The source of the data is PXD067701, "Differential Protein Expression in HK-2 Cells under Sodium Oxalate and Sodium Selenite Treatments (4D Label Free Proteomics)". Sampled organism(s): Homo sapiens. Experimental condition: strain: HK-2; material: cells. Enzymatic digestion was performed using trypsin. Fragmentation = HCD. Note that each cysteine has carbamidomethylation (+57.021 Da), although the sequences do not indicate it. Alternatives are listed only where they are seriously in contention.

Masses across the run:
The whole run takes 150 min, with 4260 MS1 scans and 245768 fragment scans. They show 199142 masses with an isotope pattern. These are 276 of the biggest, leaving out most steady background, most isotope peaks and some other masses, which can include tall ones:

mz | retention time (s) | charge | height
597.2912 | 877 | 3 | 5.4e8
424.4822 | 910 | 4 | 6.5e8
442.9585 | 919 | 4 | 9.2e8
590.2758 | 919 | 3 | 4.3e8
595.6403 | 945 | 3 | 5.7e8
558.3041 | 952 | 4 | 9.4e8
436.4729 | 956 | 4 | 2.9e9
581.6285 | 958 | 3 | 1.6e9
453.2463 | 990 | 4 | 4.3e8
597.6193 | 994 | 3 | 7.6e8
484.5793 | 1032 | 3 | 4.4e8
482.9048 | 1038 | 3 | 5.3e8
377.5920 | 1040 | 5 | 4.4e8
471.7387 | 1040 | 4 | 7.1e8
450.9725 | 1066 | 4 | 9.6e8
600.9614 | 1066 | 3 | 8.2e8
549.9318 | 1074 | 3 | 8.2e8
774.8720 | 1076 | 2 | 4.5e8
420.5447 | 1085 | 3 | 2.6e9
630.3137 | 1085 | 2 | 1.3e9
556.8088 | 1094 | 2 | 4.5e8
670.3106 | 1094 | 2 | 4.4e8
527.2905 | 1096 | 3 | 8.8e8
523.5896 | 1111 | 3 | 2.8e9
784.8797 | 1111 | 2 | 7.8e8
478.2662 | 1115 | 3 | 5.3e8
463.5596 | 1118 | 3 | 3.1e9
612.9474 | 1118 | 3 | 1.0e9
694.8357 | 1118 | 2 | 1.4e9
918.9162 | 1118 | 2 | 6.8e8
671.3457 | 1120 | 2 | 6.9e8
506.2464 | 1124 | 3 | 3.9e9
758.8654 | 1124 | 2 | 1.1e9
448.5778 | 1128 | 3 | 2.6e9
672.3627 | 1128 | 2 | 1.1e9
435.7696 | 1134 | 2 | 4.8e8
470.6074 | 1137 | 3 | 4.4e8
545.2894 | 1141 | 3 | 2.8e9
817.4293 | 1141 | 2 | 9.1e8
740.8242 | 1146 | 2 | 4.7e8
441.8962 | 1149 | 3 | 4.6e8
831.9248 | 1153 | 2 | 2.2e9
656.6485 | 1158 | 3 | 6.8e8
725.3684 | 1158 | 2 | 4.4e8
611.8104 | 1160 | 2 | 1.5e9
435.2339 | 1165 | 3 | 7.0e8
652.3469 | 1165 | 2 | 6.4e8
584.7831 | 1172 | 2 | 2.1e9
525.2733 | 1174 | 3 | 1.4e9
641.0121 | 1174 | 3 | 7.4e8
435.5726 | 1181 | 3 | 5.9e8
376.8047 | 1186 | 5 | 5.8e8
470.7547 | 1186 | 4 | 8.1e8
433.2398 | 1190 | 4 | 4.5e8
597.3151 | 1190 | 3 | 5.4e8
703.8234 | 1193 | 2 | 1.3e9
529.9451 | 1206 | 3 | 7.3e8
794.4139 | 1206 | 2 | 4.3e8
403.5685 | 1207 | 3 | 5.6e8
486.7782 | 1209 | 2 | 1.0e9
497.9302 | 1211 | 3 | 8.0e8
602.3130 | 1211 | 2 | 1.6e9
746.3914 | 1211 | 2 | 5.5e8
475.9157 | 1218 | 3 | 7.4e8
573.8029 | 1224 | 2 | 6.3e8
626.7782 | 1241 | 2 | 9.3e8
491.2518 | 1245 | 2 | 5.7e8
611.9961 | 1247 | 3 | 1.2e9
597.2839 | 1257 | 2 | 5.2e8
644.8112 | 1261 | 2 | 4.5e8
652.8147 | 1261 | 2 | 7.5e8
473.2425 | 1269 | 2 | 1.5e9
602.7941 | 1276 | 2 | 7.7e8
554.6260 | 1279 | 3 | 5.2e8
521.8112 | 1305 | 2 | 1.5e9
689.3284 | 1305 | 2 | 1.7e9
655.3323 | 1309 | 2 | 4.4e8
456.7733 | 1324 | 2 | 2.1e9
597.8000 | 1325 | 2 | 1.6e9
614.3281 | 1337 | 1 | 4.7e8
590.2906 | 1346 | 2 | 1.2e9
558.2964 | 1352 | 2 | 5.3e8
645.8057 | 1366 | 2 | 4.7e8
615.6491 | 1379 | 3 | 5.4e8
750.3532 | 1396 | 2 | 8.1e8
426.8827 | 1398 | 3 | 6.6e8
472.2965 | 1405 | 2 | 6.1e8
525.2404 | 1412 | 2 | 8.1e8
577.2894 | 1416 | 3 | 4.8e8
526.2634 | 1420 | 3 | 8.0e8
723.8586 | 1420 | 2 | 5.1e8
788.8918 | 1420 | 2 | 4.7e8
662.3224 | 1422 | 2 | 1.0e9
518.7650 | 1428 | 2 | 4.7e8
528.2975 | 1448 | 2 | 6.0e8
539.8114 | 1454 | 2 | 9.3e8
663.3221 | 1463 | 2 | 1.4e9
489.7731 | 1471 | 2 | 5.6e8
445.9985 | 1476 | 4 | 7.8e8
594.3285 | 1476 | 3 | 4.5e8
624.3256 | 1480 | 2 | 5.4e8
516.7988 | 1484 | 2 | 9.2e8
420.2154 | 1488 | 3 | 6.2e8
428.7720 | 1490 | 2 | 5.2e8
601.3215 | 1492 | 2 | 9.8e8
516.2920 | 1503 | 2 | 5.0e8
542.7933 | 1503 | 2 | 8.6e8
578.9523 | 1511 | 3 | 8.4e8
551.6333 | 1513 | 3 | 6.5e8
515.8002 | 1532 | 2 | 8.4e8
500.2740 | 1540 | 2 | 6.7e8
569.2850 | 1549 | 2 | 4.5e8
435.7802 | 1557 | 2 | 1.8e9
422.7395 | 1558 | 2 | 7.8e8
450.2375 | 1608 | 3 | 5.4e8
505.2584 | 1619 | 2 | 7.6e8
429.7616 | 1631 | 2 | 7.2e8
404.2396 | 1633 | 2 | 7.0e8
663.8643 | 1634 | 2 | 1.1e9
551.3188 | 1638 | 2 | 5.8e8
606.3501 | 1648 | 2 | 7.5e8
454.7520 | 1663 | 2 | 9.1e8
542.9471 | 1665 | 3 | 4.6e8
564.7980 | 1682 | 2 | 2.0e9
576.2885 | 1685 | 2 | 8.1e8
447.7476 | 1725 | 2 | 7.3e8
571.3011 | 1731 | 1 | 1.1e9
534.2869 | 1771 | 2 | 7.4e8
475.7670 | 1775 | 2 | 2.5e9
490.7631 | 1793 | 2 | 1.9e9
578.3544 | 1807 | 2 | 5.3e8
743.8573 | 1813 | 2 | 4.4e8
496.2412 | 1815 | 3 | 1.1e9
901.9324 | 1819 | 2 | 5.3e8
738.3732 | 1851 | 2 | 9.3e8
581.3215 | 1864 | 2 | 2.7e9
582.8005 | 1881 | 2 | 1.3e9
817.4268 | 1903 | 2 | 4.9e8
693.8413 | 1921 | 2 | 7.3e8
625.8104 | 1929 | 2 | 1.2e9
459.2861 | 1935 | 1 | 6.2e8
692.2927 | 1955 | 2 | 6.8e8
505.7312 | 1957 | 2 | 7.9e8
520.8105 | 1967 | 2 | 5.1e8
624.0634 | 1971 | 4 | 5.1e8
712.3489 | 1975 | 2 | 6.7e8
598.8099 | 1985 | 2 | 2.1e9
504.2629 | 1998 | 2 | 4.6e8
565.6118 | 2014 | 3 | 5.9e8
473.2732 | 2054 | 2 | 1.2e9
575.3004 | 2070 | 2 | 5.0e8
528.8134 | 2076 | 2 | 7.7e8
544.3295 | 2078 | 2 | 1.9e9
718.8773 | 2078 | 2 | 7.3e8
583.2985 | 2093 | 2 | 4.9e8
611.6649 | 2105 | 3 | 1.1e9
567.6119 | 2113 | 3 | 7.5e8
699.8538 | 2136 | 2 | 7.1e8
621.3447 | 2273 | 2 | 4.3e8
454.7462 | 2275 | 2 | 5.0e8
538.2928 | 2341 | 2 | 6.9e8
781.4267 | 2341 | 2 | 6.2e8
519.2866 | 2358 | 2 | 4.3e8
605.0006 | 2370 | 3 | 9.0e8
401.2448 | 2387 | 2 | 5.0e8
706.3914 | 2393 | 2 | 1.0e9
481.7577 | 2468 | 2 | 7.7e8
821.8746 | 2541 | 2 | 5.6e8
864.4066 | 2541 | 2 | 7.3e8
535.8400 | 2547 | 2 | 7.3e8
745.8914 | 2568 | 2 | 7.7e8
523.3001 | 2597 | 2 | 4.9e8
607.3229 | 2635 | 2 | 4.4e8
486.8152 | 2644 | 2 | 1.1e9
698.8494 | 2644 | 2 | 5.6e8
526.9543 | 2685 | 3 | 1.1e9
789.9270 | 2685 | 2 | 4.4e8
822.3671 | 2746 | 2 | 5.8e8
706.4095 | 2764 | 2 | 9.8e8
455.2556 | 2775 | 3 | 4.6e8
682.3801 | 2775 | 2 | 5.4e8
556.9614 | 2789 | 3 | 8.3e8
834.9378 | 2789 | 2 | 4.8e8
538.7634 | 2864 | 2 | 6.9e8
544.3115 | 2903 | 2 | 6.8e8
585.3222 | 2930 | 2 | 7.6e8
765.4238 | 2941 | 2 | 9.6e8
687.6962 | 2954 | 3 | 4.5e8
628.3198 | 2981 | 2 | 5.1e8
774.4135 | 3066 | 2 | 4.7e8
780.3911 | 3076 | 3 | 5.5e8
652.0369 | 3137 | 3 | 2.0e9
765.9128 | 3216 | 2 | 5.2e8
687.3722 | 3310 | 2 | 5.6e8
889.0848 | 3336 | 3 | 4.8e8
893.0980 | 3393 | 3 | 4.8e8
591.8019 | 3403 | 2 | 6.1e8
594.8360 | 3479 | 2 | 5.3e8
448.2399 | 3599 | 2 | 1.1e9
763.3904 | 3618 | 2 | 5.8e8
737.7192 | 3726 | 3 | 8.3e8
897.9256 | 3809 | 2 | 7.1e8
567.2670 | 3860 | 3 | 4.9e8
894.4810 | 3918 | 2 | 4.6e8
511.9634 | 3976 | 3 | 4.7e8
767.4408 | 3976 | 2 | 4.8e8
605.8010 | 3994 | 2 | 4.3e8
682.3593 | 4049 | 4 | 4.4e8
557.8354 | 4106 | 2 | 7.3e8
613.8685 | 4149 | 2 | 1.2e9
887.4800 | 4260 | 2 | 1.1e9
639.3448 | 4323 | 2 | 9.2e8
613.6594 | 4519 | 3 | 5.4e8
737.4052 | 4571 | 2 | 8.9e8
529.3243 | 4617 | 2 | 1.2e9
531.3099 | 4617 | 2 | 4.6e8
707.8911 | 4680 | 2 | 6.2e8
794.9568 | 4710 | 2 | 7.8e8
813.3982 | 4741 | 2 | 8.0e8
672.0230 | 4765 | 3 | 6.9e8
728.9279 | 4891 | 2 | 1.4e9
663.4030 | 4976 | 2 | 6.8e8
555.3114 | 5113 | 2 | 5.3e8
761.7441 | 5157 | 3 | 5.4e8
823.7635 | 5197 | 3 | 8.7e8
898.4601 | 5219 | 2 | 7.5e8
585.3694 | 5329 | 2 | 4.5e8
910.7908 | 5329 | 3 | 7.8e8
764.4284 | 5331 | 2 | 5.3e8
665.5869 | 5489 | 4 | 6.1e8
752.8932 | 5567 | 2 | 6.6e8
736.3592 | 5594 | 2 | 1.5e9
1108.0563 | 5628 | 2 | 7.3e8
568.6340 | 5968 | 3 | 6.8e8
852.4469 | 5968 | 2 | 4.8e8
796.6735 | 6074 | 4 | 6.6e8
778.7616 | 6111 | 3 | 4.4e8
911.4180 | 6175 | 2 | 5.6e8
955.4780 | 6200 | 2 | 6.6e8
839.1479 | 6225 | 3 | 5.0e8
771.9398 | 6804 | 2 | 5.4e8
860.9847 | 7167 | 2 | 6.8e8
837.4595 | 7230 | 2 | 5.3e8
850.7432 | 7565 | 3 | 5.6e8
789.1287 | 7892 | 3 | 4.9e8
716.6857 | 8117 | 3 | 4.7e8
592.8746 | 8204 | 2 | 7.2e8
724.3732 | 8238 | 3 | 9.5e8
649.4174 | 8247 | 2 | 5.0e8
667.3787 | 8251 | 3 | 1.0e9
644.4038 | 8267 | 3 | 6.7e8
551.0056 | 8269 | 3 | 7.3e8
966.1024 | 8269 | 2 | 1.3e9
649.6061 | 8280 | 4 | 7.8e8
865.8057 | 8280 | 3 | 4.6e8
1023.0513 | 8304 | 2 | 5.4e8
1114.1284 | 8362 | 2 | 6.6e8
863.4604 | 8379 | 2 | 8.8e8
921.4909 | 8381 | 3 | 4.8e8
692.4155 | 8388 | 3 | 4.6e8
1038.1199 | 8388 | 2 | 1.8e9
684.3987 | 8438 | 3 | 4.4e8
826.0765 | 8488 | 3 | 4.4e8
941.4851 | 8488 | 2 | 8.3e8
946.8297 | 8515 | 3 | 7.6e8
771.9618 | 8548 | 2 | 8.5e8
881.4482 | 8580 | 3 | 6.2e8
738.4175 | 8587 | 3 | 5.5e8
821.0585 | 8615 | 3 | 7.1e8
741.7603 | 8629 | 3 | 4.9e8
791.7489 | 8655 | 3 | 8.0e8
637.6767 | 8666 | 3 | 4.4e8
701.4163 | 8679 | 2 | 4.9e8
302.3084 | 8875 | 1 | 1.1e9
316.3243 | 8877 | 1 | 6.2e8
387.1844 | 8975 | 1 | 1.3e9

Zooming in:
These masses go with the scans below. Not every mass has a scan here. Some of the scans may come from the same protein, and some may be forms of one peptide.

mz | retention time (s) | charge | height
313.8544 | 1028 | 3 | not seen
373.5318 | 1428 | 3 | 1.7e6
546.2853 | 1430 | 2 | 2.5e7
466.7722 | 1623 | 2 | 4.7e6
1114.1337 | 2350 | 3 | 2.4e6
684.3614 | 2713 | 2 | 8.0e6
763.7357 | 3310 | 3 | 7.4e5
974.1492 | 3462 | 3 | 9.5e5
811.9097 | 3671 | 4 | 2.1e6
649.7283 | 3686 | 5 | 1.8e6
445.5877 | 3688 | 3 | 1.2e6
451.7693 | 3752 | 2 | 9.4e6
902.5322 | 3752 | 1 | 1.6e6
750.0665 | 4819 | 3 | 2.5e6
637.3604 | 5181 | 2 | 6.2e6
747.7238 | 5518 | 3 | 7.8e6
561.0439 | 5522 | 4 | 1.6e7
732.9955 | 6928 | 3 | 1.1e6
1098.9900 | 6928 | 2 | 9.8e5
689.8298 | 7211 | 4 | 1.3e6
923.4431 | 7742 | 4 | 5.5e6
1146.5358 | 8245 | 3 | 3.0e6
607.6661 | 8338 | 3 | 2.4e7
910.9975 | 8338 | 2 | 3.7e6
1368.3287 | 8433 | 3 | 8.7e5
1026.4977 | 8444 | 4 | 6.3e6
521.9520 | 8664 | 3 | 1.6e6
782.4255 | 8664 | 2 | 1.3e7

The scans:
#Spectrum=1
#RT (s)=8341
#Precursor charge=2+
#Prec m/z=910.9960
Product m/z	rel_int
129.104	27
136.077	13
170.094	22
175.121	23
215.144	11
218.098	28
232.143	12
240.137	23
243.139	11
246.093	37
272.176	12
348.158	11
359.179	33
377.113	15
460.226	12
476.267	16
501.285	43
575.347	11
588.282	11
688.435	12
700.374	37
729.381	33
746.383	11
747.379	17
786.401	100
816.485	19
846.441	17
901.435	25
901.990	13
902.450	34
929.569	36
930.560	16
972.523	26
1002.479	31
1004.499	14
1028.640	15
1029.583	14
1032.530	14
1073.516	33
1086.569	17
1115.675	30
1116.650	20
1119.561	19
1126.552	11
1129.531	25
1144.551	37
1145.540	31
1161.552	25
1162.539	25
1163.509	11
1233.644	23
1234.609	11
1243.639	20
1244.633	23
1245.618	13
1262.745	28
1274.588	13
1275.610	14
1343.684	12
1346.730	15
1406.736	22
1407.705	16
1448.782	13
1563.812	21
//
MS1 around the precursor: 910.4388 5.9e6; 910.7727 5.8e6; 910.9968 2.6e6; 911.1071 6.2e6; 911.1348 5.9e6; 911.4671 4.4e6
Candidates, best first:
1) EKDGEFSVLQLVGMLR | 99%
Source protein: Ephrin type-A receptor 2 (EPHA2, P29317)
Fragment assignments:
175.121  y1+
240.137  b2-H2O+
476.267  y4+
575.347  y5+
816.485  y7+
901.990  precursor-H2O++
929.569  y8+
1028.640  y9+
1115.675  y10+
1262.745  y11+

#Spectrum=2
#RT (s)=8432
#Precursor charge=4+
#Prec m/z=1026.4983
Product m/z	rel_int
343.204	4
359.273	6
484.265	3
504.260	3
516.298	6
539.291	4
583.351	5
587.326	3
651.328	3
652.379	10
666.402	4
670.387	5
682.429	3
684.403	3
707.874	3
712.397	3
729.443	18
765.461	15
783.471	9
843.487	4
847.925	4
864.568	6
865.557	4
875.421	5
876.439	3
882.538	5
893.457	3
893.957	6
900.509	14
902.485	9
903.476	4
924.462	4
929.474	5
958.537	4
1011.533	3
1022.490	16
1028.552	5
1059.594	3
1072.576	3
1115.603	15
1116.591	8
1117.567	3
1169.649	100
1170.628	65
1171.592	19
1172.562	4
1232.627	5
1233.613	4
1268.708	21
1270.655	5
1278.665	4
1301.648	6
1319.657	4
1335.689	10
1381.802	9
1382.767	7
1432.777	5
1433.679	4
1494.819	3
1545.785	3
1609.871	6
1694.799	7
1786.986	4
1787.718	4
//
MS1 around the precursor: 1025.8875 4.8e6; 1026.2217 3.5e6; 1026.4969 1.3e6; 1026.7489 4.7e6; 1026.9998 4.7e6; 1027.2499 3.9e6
Candidates, best first:
1) GPVYVACQFPISLLQACSGMNDPDFGYSQGNPCILVK | 90%
Source protein: Sodium/potassium-transporting ATPase subunit beta-3 (ATP1B3, P54709)
Fragment assignments:
359.273  y3+
484.265  internal PCIL
587.326  b6+
729.443  y6+
843.487  y7+
847.925  y15++
875.421  b8+
900.509  y8+
1011.533  y9-NH3+
1022.490  b9+
1115.603  y10+
1232.627  b11+
1278.665  y11+
1301.648  b12-H2O+
1319.657  b12+
1335.689  y12+

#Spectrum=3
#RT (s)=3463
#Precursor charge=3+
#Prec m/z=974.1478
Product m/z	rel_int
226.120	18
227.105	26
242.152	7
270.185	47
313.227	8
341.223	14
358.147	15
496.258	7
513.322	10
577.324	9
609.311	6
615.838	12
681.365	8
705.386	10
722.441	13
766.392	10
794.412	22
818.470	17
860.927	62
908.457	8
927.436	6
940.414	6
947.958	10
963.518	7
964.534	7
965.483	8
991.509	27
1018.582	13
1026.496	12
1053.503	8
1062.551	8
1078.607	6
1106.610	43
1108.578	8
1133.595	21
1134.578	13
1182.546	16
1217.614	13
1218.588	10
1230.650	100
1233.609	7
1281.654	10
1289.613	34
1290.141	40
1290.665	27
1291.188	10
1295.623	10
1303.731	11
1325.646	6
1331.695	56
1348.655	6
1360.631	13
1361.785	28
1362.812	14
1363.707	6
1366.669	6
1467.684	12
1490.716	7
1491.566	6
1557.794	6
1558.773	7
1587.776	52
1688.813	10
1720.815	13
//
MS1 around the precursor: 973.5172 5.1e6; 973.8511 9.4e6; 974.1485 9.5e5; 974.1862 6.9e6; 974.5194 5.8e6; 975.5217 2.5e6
Candidates, best first:
1) MCLAHSAGVVPTSQSLADMQDHAPAIGR | 60%
2) another sequence or form | 40%
Source protein: Proteasome adapter and scaffold protein ECM29 (ECPAS, Q5VYK3), if the peptide is right
Fragment assignments:
513.322  y5+
947.958  y18++
1026.496  b10+

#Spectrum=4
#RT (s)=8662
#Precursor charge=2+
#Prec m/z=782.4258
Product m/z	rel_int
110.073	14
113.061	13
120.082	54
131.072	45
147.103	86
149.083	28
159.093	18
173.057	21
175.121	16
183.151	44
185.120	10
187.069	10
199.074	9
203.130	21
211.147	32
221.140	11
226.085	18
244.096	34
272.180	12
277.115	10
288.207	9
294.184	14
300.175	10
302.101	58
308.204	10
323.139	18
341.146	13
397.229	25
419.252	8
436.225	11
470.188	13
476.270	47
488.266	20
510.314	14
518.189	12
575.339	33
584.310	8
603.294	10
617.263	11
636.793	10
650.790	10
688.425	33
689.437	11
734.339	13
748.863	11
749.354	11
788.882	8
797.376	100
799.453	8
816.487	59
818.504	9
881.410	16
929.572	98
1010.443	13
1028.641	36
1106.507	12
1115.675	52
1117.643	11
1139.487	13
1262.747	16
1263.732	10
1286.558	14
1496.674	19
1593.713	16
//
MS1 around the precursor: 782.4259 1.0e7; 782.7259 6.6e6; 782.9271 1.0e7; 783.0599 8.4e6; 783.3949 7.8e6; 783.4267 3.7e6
Relative to scan 1, this peptide measures about 257.14 Da lighter. Shared peaks include that scan's y1+, y4+, y5+, y7+, y8+, y9+, y10+ and y11+.
Candidates, best first:
1) DGEFSVLQLVGMLR | 99%
Source protein: Ephrin type-A receptor 2 (EPHA2, P29317)
Fragment assignments:
120.082  immonium F
173.057  b2+
175.121  y1+
288.207  y2+
302.101  b3+
419.252  y3+
476.270  y4+
518.189  b5-H2O+
575.339  y5+
617.263  b6-H2O+
688.425  y6+
799.453  y7-NH3+
816.487  y7+
929.572  y8+
1028.641  y9+
1115.675  y10+
1262.747  y11+

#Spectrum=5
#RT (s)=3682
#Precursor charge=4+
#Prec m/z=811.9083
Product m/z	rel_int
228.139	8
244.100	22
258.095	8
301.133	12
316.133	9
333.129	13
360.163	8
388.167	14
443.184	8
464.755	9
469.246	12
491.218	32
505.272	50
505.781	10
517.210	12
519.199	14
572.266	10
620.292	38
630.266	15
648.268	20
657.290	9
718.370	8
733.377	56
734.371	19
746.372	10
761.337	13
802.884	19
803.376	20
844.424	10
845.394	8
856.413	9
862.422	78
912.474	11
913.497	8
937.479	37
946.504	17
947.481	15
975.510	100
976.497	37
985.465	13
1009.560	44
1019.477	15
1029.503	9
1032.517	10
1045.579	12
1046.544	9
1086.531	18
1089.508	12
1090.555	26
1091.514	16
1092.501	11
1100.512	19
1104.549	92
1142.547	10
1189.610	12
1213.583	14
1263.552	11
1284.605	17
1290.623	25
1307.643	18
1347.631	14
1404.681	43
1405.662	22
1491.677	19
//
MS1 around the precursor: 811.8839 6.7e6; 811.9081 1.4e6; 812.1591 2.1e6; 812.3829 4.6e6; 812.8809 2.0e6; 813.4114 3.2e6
Candidates, best first:
1) LGSYKPVNSVPFEDGHTDNHLPLLENNTH | 60%
2) another sequence or form | 40%
Source protein: Endoplasmic reticulum-Golgi intermediate compartment protein 2 (ERGIC2, Q96RQ1), if the peptide is right
Fragment assignments:
464.755  b9-H2O++
469.246  y8++
856.413  y15++
937.479  y8+
946.504  b9+
1045.579  b10+
1089.508  b20-NH3++
1091.514  y19-H2O++
1100.512  y19++
1307.643  b24-NH3++

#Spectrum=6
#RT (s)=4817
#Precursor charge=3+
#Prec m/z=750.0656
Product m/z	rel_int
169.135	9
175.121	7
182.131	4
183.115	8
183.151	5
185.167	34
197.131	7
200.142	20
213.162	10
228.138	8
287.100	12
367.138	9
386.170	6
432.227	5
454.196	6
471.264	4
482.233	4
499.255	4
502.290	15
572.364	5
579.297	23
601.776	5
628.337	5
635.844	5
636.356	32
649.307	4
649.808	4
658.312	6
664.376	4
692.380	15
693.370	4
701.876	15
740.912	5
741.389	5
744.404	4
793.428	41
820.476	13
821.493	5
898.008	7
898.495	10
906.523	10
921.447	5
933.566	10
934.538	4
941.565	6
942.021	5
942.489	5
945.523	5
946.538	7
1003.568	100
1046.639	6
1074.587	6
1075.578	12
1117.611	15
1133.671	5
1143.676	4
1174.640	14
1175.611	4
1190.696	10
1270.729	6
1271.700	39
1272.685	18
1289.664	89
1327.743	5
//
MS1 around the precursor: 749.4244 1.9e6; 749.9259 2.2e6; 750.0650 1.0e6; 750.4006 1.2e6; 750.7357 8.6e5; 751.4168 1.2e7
Candidates, best first:
1) DNHSPEIQHGSLLALGFTVGR | 90%
Source protein: Proteasome adapter and scaffold protein ECM29 (ECPAS, Q5VYK3)
Fragment assignments:
175.121  y1+
367.138  b3+
601.776  b11++
636.356  y6+
649.307  b12-H2O++
649.808  b12-NH3++
658.312  b12++
664.376  y13++
820.476  y8+
898.008  y17++
933.566  y9+
1046.639  y10+
1133.671  y11+
1190.696  y12+
1327.743  y13+

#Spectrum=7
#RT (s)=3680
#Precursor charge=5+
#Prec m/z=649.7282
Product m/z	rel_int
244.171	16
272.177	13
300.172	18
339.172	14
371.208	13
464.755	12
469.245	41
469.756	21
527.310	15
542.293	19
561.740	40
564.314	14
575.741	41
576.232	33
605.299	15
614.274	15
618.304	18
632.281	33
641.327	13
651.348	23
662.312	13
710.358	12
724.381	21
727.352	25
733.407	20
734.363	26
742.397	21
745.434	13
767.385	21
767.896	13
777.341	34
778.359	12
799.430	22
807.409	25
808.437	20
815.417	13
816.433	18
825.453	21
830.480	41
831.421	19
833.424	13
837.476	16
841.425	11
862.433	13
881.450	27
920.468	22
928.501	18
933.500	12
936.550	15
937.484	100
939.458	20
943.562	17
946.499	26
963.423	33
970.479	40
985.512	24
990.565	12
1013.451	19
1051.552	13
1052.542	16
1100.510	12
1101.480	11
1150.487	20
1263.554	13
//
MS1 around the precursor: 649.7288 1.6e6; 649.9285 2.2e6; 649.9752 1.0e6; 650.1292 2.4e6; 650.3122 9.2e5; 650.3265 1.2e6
Candidates, best first:
1) LGSYKPVNSVPFEDGHTDNHLPLLENNTH | 60%
2) another sequence or form | 40%
Source protein: Endoplasmic reticulum-Golgi intermediate compartment protein 2 (ERGIC2, Q96RQ1), if the peptide is right
Fragment assignments:
464.755  b9-H2O++
469.245  y8++
651.348  y11++
727.352  y6+
745.434  b7+
767.385  b14++
920.468  y8-NH3+
928.501  b9-H2O+
937.484  y8+
946.499  b9+
1100.510  y19++

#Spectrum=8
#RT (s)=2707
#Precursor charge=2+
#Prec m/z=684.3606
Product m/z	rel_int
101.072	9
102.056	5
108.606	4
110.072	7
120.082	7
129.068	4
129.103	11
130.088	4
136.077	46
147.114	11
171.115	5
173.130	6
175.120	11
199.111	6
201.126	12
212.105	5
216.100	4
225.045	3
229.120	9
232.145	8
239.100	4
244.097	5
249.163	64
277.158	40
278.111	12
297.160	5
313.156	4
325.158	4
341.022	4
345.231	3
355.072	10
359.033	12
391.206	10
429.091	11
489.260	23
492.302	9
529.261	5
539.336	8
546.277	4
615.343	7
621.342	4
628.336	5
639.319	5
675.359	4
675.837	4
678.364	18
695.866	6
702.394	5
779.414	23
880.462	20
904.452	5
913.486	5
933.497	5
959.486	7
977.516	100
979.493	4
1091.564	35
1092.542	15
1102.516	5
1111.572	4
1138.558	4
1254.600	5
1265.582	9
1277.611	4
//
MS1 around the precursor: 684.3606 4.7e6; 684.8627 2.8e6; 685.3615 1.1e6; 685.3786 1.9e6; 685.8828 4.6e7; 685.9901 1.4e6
Candidates, best first:
1) IYNPTTGEFLGR | 99%
Source protein: Sodium/potassium-transporting ATPase subunit beta-3 (ATP1B3, P54709)
Fragment assignments:
102.056  immonium E
120.082  immonium F
136.077  immonium Y
171.115  internal LG
175.120  y1+
199.111  internal PT
212.105  internal NP
232.145  y2+
249.163  a2+
277.158  b2+
313.156  internal NPT
345.231  y3+
391.206  b3+
489.260  y9++
492.302  y4+
546.277  y10++
621.342  y5+
675.359  precursor-H2O++
675.837  precursor-NH3++
678.364  y6+
779.414  y7+
880.462  y8+
977.516  y9+
1091.564  y10+

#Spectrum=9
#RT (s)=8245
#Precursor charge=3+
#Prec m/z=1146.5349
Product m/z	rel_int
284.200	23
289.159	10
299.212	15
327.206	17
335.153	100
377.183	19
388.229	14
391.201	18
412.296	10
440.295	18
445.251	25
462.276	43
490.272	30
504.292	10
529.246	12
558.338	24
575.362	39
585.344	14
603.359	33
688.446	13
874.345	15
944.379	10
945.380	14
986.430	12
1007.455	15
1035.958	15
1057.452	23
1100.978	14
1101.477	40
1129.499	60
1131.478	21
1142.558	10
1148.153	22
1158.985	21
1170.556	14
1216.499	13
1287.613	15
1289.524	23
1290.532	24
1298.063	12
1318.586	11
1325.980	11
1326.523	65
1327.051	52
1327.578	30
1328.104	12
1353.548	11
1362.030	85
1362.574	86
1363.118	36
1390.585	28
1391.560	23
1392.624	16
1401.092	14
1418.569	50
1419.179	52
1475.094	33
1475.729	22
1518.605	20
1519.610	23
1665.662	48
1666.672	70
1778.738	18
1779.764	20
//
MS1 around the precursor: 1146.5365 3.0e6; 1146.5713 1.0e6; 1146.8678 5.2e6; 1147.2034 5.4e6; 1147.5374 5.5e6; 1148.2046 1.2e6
Candidates, best first:
1) YGVGLLIAGYDDMGPHIFQTCPSANYFDCR | 90%
Source protein: Proteasome subunit alpha type-1 (PSMA1, P25786)
Fragment assignments:
284.200  internal GLL
327.206  internal GVGL
335.153  y2+
377.183  b4+
462.276  a5+
490.272  b5+
585.344  b6-H2O+
603.359  b6+
874.345  y6+
945.380  y7+
1100.978  y18++
1289.524  y10+
1290.532  y10+ iso1
1518.605  y12+
1519.610  y12+ iso1
1665.662  y13+
1666.672  y13+ iso1
1778.738  y14+

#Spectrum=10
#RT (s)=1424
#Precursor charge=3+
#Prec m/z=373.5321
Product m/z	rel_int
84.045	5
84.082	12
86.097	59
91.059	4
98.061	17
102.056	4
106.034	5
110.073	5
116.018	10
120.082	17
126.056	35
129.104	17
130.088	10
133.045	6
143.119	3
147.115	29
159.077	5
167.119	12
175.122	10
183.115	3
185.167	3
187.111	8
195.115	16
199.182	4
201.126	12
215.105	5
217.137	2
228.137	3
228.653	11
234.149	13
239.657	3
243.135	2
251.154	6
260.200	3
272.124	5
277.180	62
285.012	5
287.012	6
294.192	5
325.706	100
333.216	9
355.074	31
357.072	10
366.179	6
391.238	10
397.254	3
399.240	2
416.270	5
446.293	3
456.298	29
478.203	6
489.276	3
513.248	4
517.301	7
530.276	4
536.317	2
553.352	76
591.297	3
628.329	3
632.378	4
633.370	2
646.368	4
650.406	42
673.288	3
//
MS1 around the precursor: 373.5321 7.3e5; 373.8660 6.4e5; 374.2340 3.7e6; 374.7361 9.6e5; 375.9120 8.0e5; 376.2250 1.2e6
Candidates, best first:
1) IHDFCLVSK | 95%
Source protein: Kunitz-type protease inhibitor 2 (SPINT2, O43291)
Fragment assignments:
84.082  immonium K-NH3
86.097  immonium L/I
110.073  immonium H
120.082  immonium F
129.104  y1-H2O+
130.088  y1-NH3+
133.045  immonium C(cam)
147.115  y1+
234.149  y2+
251.154  b2+
333.216  y3+
366.179  b3+
446.293  y4+
513.248  b4+
673.288  b5+

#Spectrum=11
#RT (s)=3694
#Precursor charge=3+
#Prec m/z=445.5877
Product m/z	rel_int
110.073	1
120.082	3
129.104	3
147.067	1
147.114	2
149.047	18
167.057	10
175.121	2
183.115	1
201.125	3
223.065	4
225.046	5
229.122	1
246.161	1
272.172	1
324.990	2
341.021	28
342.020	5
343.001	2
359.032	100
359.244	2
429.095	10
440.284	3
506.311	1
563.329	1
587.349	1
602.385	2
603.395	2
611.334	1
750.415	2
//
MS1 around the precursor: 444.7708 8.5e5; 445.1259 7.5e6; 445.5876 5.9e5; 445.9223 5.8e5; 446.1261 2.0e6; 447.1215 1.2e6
Candidates, best first:
1) LDLDKYVEIAR | 90%
Source protein: Serine/threonine-protein phosphatase 6 catalytic subunit (PPP6C, O00743)
Fragment assignments:
175.121  y1+
201.125  a2+
229.122  b2+
246.161  y2+
359.244  y3+
587.349  y5+
611.334  y10++
750.415  y6+

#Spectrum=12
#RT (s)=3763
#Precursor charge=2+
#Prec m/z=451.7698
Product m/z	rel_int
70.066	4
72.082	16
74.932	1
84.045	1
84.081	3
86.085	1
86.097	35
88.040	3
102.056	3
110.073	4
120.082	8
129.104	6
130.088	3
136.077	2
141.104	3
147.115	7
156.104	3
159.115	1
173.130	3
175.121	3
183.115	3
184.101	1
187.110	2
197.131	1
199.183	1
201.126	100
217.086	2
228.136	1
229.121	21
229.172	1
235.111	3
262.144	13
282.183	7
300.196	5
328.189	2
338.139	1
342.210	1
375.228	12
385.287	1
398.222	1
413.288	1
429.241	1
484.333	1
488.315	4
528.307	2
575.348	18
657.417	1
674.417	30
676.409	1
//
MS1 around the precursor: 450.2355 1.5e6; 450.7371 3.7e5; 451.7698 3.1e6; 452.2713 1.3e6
Candidates, best first:
1) DIVSILDK | 99%
Source protein: Ephrin type-A receptor 2 (EPHA2, P29317)
Fragment assignments:
72.082  immonium V
84.081  immonium K-NH3
86.097  immonium L/I
88.040  a1+
129.104  y1-H2O+
130.088  y1-NH3+
147.115  y1+
159.115  internal VS-CO
187.110  internal VS
201.126  a2+
229.121  b2+
262.144  y2+
300.196  a3+
328.189  b3+
375.228  y3+
429.241  internal SILD
488.315  y4+
528.307  b5+
575.348  y5+
674.417  y6+

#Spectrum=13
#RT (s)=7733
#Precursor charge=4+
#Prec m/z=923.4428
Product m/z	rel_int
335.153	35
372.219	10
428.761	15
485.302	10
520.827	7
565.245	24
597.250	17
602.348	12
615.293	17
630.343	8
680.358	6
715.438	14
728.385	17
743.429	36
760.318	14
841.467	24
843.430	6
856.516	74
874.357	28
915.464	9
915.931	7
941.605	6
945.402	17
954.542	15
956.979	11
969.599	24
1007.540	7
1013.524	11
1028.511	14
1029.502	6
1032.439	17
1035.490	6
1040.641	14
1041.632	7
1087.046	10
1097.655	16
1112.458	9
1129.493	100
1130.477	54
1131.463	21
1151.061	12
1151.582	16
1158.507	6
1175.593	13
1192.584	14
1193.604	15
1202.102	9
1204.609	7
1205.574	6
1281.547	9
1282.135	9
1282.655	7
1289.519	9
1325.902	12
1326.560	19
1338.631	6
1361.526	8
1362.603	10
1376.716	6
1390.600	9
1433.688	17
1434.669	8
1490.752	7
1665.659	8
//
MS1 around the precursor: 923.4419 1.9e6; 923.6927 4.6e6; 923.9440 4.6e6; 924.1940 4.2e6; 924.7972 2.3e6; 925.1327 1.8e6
Against scan 9, the neutral mass is about 253.16 Da heavier. The peaks in common include that scan's y2+, y6+ and y10+. Moved by the same mass: that scan's b4+ to 630.343 (b6+ here), b5+ to 743.429 (b7+ here), b6+ to 856.516 (b8+ here).
Candidates, best first:
1) RPYGVGLLIAGYDDMGPHIFQTCPSANYFDCR | 99%
Source protein: Proteasome subunit alpha type-1 (PSMA1, P25786)
Fragment assignments:
335.153  y2+
372.219  b7++
428.761  b8++
485.302  b9++
520.827  b10++
565.245  y9++
597.250  y4+
602.348  a6+
630.343  b6+
715.438  a7+
743.429  b7+
760.318  y5+
856.516  b8+
874.357  y6+
941.605  a9+
945.402  y7+
956.979  b18++
969.599  b9+
1013.524  b19++
1032.439  y8+
1040.641  b10+
1087.046  b20++
1097.655  b11+
1112.458  y9-NH3+
1129.493  y9+
1158.507  y19++
1192.584  b22-H2O++
1289.519  y10+
1490.752  b14+

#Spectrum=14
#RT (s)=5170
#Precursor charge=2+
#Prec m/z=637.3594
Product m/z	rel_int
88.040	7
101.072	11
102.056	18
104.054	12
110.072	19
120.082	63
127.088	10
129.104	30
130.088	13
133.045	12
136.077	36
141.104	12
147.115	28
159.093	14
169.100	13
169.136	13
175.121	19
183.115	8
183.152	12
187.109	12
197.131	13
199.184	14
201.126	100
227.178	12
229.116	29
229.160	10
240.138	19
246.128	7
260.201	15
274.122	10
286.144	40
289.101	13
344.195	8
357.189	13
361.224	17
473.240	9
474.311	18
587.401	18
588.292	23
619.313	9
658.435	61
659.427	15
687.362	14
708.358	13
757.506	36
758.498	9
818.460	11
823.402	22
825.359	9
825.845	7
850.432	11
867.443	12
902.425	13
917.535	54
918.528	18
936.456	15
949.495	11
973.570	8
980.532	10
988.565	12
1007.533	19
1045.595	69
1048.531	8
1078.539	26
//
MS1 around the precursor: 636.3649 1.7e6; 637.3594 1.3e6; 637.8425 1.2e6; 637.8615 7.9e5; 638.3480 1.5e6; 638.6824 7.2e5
Candidates, best first:
1) DIGACVALLSVR | 99%
Source protein: Ephrin type-A receptor 2 (EPHA2, P29317)
Fragment assignments:
88.040  a1+
133.045  immonium C(cam)
175.121  y1+
201.126  a2+
286.144  b3+
289.101  internal GAC
344.195  y3-NH3+
361.224  y3+
474.311  y4+
587.401  y5+
658.435  y6+
757.506  y7+
917.535  y8+
988.565  y9+
1045.595  y10+

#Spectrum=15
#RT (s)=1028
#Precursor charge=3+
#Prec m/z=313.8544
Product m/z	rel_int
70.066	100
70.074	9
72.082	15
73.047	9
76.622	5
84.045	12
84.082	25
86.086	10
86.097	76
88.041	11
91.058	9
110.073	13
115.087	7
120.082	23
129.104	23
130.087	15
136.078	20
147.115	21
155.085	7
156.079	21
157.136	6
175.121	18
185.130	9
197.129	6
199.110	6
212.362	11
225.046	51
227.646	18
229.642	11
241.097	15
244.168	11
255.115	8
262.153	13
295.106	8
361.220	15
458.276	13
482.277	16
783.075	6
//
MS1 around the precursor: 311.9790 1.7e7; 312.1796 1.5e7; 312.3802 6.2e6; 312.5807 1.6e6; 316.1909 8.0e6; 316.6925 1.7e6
Candidates, best first:
1) DRPLPVSR | 98%
Source protein: Proteasome subunit alpha type-1 (PSMA1, P25786)
Fragment assignments:
70.066  immonium P
72.082  immonium V
86.097  immonium L/I
88.041  a1+
175.121  y1+
197.129  internal PV
229.642  y4++
255.115  b2-NH3+
262.153  y2+
361.220  y3+
458.276  y4+
482.277  b4+

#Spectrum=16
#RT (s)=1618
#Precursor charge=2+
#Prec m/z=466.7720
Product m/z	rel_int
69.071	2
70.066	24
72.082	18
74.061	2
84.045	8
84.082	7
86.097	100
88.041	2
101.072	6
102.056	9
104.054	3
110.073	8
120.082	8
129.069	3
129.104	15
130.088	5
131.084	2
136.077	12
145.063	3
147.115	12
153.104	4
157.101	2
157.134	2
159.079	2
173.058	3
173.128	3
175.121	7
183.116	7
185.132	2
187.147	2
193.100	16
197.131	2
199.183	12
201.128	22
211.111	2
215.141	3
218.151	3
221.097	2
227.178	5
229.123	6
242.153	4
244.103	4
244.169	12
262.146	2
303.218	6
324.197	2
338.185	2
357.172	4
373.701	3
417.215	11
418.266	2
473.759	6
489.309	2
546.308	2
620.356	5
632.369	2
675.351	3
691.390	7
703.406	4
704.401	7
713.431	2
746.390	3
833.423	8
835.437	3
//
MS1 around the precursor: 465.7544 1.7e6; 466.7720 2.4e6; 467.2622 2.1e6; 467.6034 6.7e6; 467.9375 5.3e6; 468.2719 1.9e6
Candidates, best first:
1) GAIAMASIAK | 90%
Source protein: Proteasome adapter and scaffold protein ECM29 (ECPAS, Q5VYK3)
Fragment assignments:
84.082  immonium K-NH3
86.097  immonium L/I
101.072  a2+
104.054  immonium M
129.069  b2+
129.104  y1-H2O+
130.088  y1-NH3+
147.115  y1+
201.128  y2-NH3+
218.151  y2+
242.153  b3+
489.309  y5+
620.356  y6+
691.390  y7+

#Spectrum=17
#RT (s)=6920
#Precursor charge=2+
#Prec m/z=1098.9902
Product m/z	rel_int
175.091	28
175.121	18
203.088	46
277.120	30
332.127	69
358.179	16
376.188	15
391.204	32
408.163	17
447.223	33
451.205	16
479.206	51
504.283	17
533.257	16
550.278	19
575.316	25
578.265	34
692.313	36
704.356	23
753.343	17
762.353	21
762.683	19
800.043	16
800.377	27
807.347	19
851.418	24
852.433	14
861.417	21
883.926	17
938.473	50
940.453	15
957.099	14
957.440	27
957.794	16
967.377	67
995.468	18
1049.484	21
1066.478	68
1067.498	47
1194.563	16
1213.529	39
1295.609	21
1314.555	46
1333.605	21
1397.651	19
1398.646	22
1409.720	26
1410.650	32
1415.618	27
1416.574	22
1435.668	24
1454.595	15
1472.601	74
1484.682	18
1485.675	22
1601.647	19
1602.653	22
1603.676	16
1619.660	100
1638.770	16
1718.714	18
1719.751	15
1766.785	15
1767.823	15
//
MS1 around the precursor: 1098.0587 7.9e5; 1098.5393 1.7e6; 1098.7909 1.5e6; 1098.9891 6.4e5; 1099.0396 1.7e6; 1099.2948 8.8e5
Candidates, best first:
1) AMEFVFGTTFVCDNMDNAK | 99%
Source protein: Structural maintenance of chromosomes protein 2 (SMC2, O95347)
Fragment assignments:
175.091  a2+
203.088  b2+
332.127  b3+
358.179  internal EFV-H2O
376.188  internal EFV
408.163  internal MEF
447.223  y4+
451.205  a4+
479.206  b4+
578.265  b5+
692.313  y6+
807.347  y7+
967.377  y8+
1213.529  y10+
1314.555  y11+
1415.618  y12+
1454.595  y13-H2O+
1472.601  y13+
1601.647  b14-H2O+
1602.653  b14-NH3+
1619.660  b14+

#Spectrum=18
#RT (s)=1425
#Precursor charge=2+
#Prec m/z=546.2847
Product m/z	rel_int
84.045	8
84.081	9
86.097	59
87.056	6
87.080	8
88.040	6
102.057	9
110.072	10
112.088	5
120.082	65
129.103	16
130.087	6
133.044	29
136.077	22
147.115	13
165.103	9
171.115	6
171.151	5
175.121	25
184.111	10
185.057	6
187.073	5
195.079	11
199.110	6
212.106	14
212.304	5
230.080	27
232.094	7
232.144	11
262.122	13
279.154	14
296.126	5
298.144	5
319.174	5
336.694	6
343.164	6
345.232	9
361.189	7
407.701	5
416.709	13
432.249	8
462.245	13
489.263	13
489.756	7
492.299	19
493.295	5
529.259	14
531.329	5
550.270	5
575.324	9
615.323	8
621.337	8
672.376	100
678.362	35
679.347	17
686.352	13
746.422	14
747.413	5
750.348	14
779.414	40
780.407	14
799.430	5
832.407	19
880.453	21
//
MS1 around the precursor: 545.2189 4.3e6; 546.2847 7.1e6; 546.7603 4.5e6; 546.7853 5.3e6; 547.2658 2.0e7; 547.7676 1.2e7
Compared with scan 8, the neutral mass is about 276.15 Da lighter. Shared peaks include that scan's y2+, y3+, y4+, y5+, y6+, y7+, y8+ and y9++.
Candidates, best first:
1) NPTTGEFLGR | 99%
Source protein: Sodium/potassium-transporting ATPase subunit beta-3 (ATP1B3, P54709)
Fragment assignments:
84.045  immonium E-H2O
86.097  immonium L/I
87.056  a1+
102.057  immonium E
112.088  immonium R-NH3
120.082  immonium F
175.121  y1+
184.111  a2+
195.079  b2-NH3+
212.106  b2+
232.144  y2+
296.126  b3-NH3+
345.232  y3+
489.263  y9++
492.299  y4+
621.337  y5+
678.362  y6+
779.414  y7+
880.453  y8+

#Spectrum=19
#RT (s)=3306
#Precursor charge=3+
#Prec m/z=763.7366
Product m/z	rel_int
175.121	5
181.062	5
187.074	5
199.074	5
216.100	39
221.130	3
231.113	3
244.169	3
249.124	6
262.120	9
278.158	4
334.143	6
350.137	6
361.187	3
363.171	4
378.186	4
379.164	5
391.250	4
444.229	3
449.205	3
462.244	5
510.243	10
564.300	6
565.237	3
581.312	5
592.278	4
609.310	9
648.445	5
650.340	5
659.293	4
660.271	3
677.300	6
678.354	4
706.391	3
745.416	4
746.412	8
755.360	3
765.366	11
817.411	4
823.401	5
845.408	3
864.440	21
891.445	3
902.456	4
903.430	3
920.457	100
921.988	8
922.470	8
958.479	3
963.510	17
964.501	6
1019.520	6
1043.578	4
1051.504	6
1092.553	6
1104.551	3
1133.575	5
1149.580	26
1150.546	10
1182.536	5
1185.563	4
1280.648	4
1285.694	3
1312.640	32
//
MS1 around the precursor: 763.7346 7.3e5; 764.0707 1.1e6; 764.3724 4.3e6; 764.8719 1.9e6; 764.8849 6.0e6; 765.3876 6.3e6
Candidates, best first:
1) GEFLGQSEGVIEPNKELSEVK | 90%
Source protein: Golgin-45 (BLZF1, Q9H2G9)
Fragment assignments:
187.074  b2+
334.143  b3+
921.988  y17++
1043.578  y9+
1285.694  y11+

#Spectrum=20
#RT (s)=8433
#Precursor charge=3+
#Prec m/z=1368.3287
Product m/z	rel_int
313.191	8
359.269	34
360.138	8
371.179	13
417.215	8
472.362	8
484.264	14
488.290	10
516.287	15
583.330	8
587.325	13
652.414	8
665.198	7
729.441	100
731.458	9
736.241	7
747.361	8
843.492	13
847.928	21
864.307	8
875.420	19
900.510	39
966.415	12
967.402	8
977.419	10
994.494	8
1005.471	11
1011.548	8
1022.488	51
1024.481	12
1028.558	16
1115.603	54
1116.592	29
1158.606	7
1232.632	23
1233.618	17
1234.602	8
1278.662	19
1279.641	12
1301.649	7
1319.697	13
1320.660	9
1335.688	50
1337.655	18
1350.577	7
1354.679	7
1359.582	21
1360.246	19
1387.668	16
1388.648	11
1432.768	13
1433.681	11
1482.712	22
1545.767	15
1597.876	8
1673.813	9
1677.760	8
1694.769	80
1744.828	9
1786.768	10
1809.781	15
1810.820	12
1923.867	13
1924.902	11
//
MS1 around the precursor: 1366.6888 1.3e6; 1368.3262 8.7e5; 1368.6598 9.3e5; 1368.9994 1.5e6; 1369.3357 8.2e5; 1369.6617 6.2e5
Same neutral mass as scan 2, at another charge and at about the same time. Recurring here: that scan's y3+, y6+, y7+, y8+, y10+, y11+, y12+ and y15++.
Candidates, best first:
1) GPVYVACQFPISLLQACSGMNDPDFGYSQGNPCILVK | 99%
Source protein: Sodium/potassium-transporting ATPase subunit beta-3 (ATP1B3, P54709)
Fragment assignments:
313.191  internal LQA
359.269  y3+
360.138  internal ACQ
371.179  internal PCI
417.215  b4+
472.362  y4+
484.264  internal PCIL
488.290  a5+
516.287  b5+
583.330  internal PCILV
587.325  b6+
652.414  internal PISLLQ
729.441  y6+
747.361  b7+
843.492  y7+
847.928  y15++
875.420  b8+
900.510  y8+
994.494  a9+
1005.471  b9-NH3+
1011.548  y9-NH3+
1022.488  b9+
1028.558  y9+
1115.603  y10+
1232.632  b11+
1278.662  y11+
1301.649  b12-H2O+
1335.688  y12+
1432.768  b13+

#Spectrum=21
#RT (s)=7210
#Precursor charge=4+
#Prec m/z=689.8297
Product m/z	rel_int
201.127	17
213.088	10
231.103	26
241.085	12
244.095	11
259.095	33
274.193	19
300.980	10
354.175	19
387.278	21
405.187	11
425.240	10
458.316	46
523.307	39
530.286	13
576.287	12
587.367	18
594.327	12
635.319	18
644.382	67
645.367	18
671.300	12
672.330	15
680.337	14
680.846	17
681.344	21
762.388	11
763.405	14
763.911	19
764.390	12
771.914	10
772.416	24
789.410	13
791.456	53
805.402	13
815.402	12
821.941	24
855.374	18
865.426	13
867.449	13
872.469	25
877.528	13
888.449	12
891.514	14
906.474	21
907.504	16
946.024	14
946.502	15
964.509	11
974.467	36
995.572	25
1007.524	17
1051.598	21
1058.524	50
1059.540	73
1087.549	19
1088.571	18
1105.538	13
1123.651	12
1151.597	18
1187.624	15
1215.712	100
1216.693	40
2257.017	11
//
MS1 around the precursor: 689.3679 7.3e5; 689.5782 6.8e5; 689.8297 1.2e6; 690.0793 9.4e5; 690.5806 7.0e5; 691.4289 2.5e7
Candidates, best first: no peptide assigned

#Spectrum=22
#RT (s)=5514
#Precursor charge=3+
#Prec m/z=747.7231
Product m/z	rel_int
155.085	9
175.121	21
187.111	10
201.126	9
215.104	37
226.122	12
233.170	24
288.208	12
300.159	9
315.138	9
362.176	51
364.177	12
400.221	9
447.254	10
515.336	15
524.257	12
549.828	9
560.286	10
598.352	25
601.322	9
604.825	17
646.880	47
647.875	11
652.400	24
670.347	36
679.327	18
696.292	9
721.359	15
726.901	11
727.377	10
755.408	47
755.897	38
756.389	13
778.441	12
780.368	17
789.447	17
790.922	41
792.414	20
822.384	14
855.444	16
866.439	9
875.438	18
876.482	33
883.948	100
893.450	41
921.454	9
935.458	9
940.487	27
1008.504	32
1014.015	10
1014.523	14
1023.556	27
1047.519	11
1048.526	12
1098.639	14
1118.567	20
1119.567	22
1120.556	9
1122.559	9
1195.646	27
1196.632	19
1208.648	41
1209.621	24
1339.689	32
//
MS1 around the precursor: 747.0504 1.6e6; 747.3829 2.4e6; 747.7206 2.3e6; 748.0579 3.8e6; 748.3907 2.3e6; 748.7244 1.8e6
Candidates, best first:
1) VDFLGEAGIMGQFSHHNIIR | 99%
Source protein: Ephrin type-A receptor 2 (EPHA2, P29317)
Fragment assignments:
175.121  y1+
187.111  a2+
215.104  b2+
288.208  y2+
300.159  internal LGE
362.176  b3+
515.336  y4+
604.825  y10++
652.400  y5+
670.347  y11++
726.901  y12++
755.408  y13++
789.447  y6+
790.922  y14++
855.444  y15++
875.438  y16-NH3++
876.482  y7+
883.948  y16++
940.487  y17++
1014.015  y18++
1014.523  y18++ iso1
1023.556  y8+
1208.648  y10+
1339.689  y11+

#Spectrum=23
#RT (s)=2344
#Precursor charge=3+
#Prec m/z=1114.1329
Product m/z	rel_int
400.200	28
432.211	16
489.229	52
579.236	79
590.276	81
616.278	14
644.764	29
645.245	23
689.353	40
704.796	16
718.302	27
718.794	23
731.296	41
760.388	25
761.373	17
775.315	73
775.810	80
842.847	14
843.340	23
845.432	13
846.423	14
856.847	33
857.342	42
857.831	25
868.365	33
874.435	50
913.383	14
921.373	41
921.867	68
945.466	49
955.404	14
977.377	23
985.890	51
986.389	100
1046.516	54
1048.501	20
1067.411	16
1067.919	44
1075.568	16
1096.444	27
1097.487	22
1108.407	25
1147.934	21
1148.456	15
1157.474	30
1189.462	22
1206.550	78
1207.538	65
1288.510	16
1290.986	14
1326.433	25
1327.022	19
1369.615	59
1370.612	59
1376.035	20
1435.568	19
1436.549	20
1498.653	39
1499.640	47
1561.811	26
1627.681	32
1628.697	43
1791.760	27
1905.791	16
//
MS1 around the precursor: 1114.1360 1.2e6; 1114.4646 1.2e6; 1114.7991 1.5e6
Candidates, best first:
1) RQDSEDHSSDMFNYEEYCTANAVTGPCR with an M+1 precursor | 65%
2) RQDSEDHSSDMFN(+0.98)YEEYCTANAVTGPCR | 5%
3) another sequence or form | 30%
Source protein: Kunitz-type protease inhibitor 2 (SPINT2, O43291), if the peptide is right
Fragment assignments (top candidate):
400.200  b3+
432.211  y3+
489.229  y4+
579.236  b10++
590.276  y5+
616.278  b5+
644.764  b11++
689.353  y6+
718.302  b12++
731.296  b6+
760.388  y7+
775.315  b13++
775.810  b13++ iso1
856.847  b14++
857.342  b14++ iso1
868.365  b7+
874.435  y8+
921.373  b15++
945.466  y9+
955.404  b8+
977.377  b16-NH3++
985.890  b16++
986.389  b16++ iso1
1046.516  y10+
1067.411  b17++
1067.919  b17++ iso1
1157.474  b10+
1189.462  b19-NH3++
1206.550  y11+
1288.510  b11+
1369.615  y12+
1370.612  y12+ iso1
1435.568  b12+
1498.653  y13+
1627.681  y14+
1628.697  y14+ iso1

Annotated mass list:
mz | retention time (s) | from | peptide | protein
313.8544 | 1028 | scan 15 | DRPLPVSR | PSMA1
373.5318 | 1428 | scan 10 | IHDFCLVSK | SPINT2
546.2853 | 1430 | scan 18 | NPTTGEFLGR | ATP1B3
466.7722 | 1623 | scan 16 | GAIAMASIAK | ECPAS
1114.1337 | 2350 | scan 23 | RQDSEDHSSDMFNYEEYCTANAVTGPCR with an M+1 precursor (uncertain) | SPINT2, if the peptide is right
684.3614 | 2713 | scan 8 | IYNPTTGEFLGR | ATP1B3
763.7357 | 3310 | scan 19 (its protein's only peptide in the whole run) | GEFLGQSEGVIEPNKELSEVK | BLZF1 (rests on one peptide)
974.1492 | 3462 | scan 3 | MCLAHSAGVVPTSQSLADMQDHAPAIGR (uncertain) | ECPAS, if the peptide is right
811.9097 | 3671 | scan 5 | LGSYKPVNSVPFEDGHTDNHLPLLENNTH (uncertain) | ERGIC2, if the peptide is right
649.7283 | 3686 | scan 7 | LGSYKPVNSVPFEDGHTDNHLPLLENNTH (uncertain) | ERGIC2, if the peptide is right
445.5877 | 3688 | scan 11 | LDLDKYVEIAR | PPP6C
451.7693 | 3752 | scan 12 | DIVSILDK | EPHA2
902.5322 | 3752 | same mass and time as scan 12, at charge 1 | DIVSILDK | EPHA2
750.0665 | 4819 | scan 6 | DNHSPEIQHGSLLALGFTVGR | ECPAS
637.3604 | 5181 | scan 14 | DIGACVALLSVR | EPHA2
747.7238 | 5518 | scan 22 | VDFLGEAGIMGQFSHHNIIR | EPHA2
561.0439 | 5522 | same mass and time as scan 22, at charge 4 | VDFLGEAGIMGQFSHHNIIR | EPHA2
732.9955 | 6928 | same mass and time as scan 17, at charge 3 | AMEFVFGTTFVCDNMDNAK | SMC2
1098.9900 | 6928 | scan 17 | AMEFVFGTTFVCDNMDNAK | SMC2
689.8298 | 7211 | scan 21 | unknown | -
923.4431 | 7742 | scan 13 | RPYGVGLLIAGYDDMGPHIFQTCPSANYFDCR | PSMA1
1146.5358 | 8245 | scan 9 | YGVGLLIAGYDDMGPHIFQTCPSANYFDCR | PSMA1
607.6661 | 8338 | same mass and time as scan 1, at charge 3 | EKDGEFSVLQLVGMLR | EPHA2
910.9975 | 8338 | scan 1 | EKDGEFSVLQLVGMLR | EPHA2
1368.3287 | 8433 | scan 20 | GPVYVACQFPISLLQACSGMNDPDFGYSQGNPCILVK | ATP1B3
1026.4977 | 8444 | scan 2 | GPVYVACQFPISLLQACSGMNDPDFGYSQGNPCILVK | ATP1B3
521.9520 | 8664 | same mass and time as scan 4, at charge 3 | DGEFSVLQLVGMLR | EPHA2
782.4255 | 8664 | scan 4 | DGEFSVLQLVGMLR | EPHA2

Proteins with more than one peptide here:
- Scans 1, 4, 12, 14 and 22: 5 peptides of Ephrin type-A receptor 2 (EPHA2, P29317). These scans cover residues 184-195, 658-677, 706-721 and 866-873 of its 976 residues.
- Scans 2, 8, 18 and 20: 3 peptides of Sodium/potassium-transporting ATPase subunit beta-3 (ATP1B3, P54709). These scans cover residues 20-31 and 138-174 of its 279 residues.
- Scans 6 and 16: 2 peptides of Proteasome adapter and scaffold protein ECM29 (ECPAS, Q5VYK3). These scans cover residues 742-762 and 1547-1556 of its 1845 residues. Scan 3 may belong here too.
- Scans 9, 13 and 15: 3 peptides of Proteasome subunit alpha type-1 (PSMA1, P25786). These scans cover residues 100-107 and 126-157 of its 263 residues.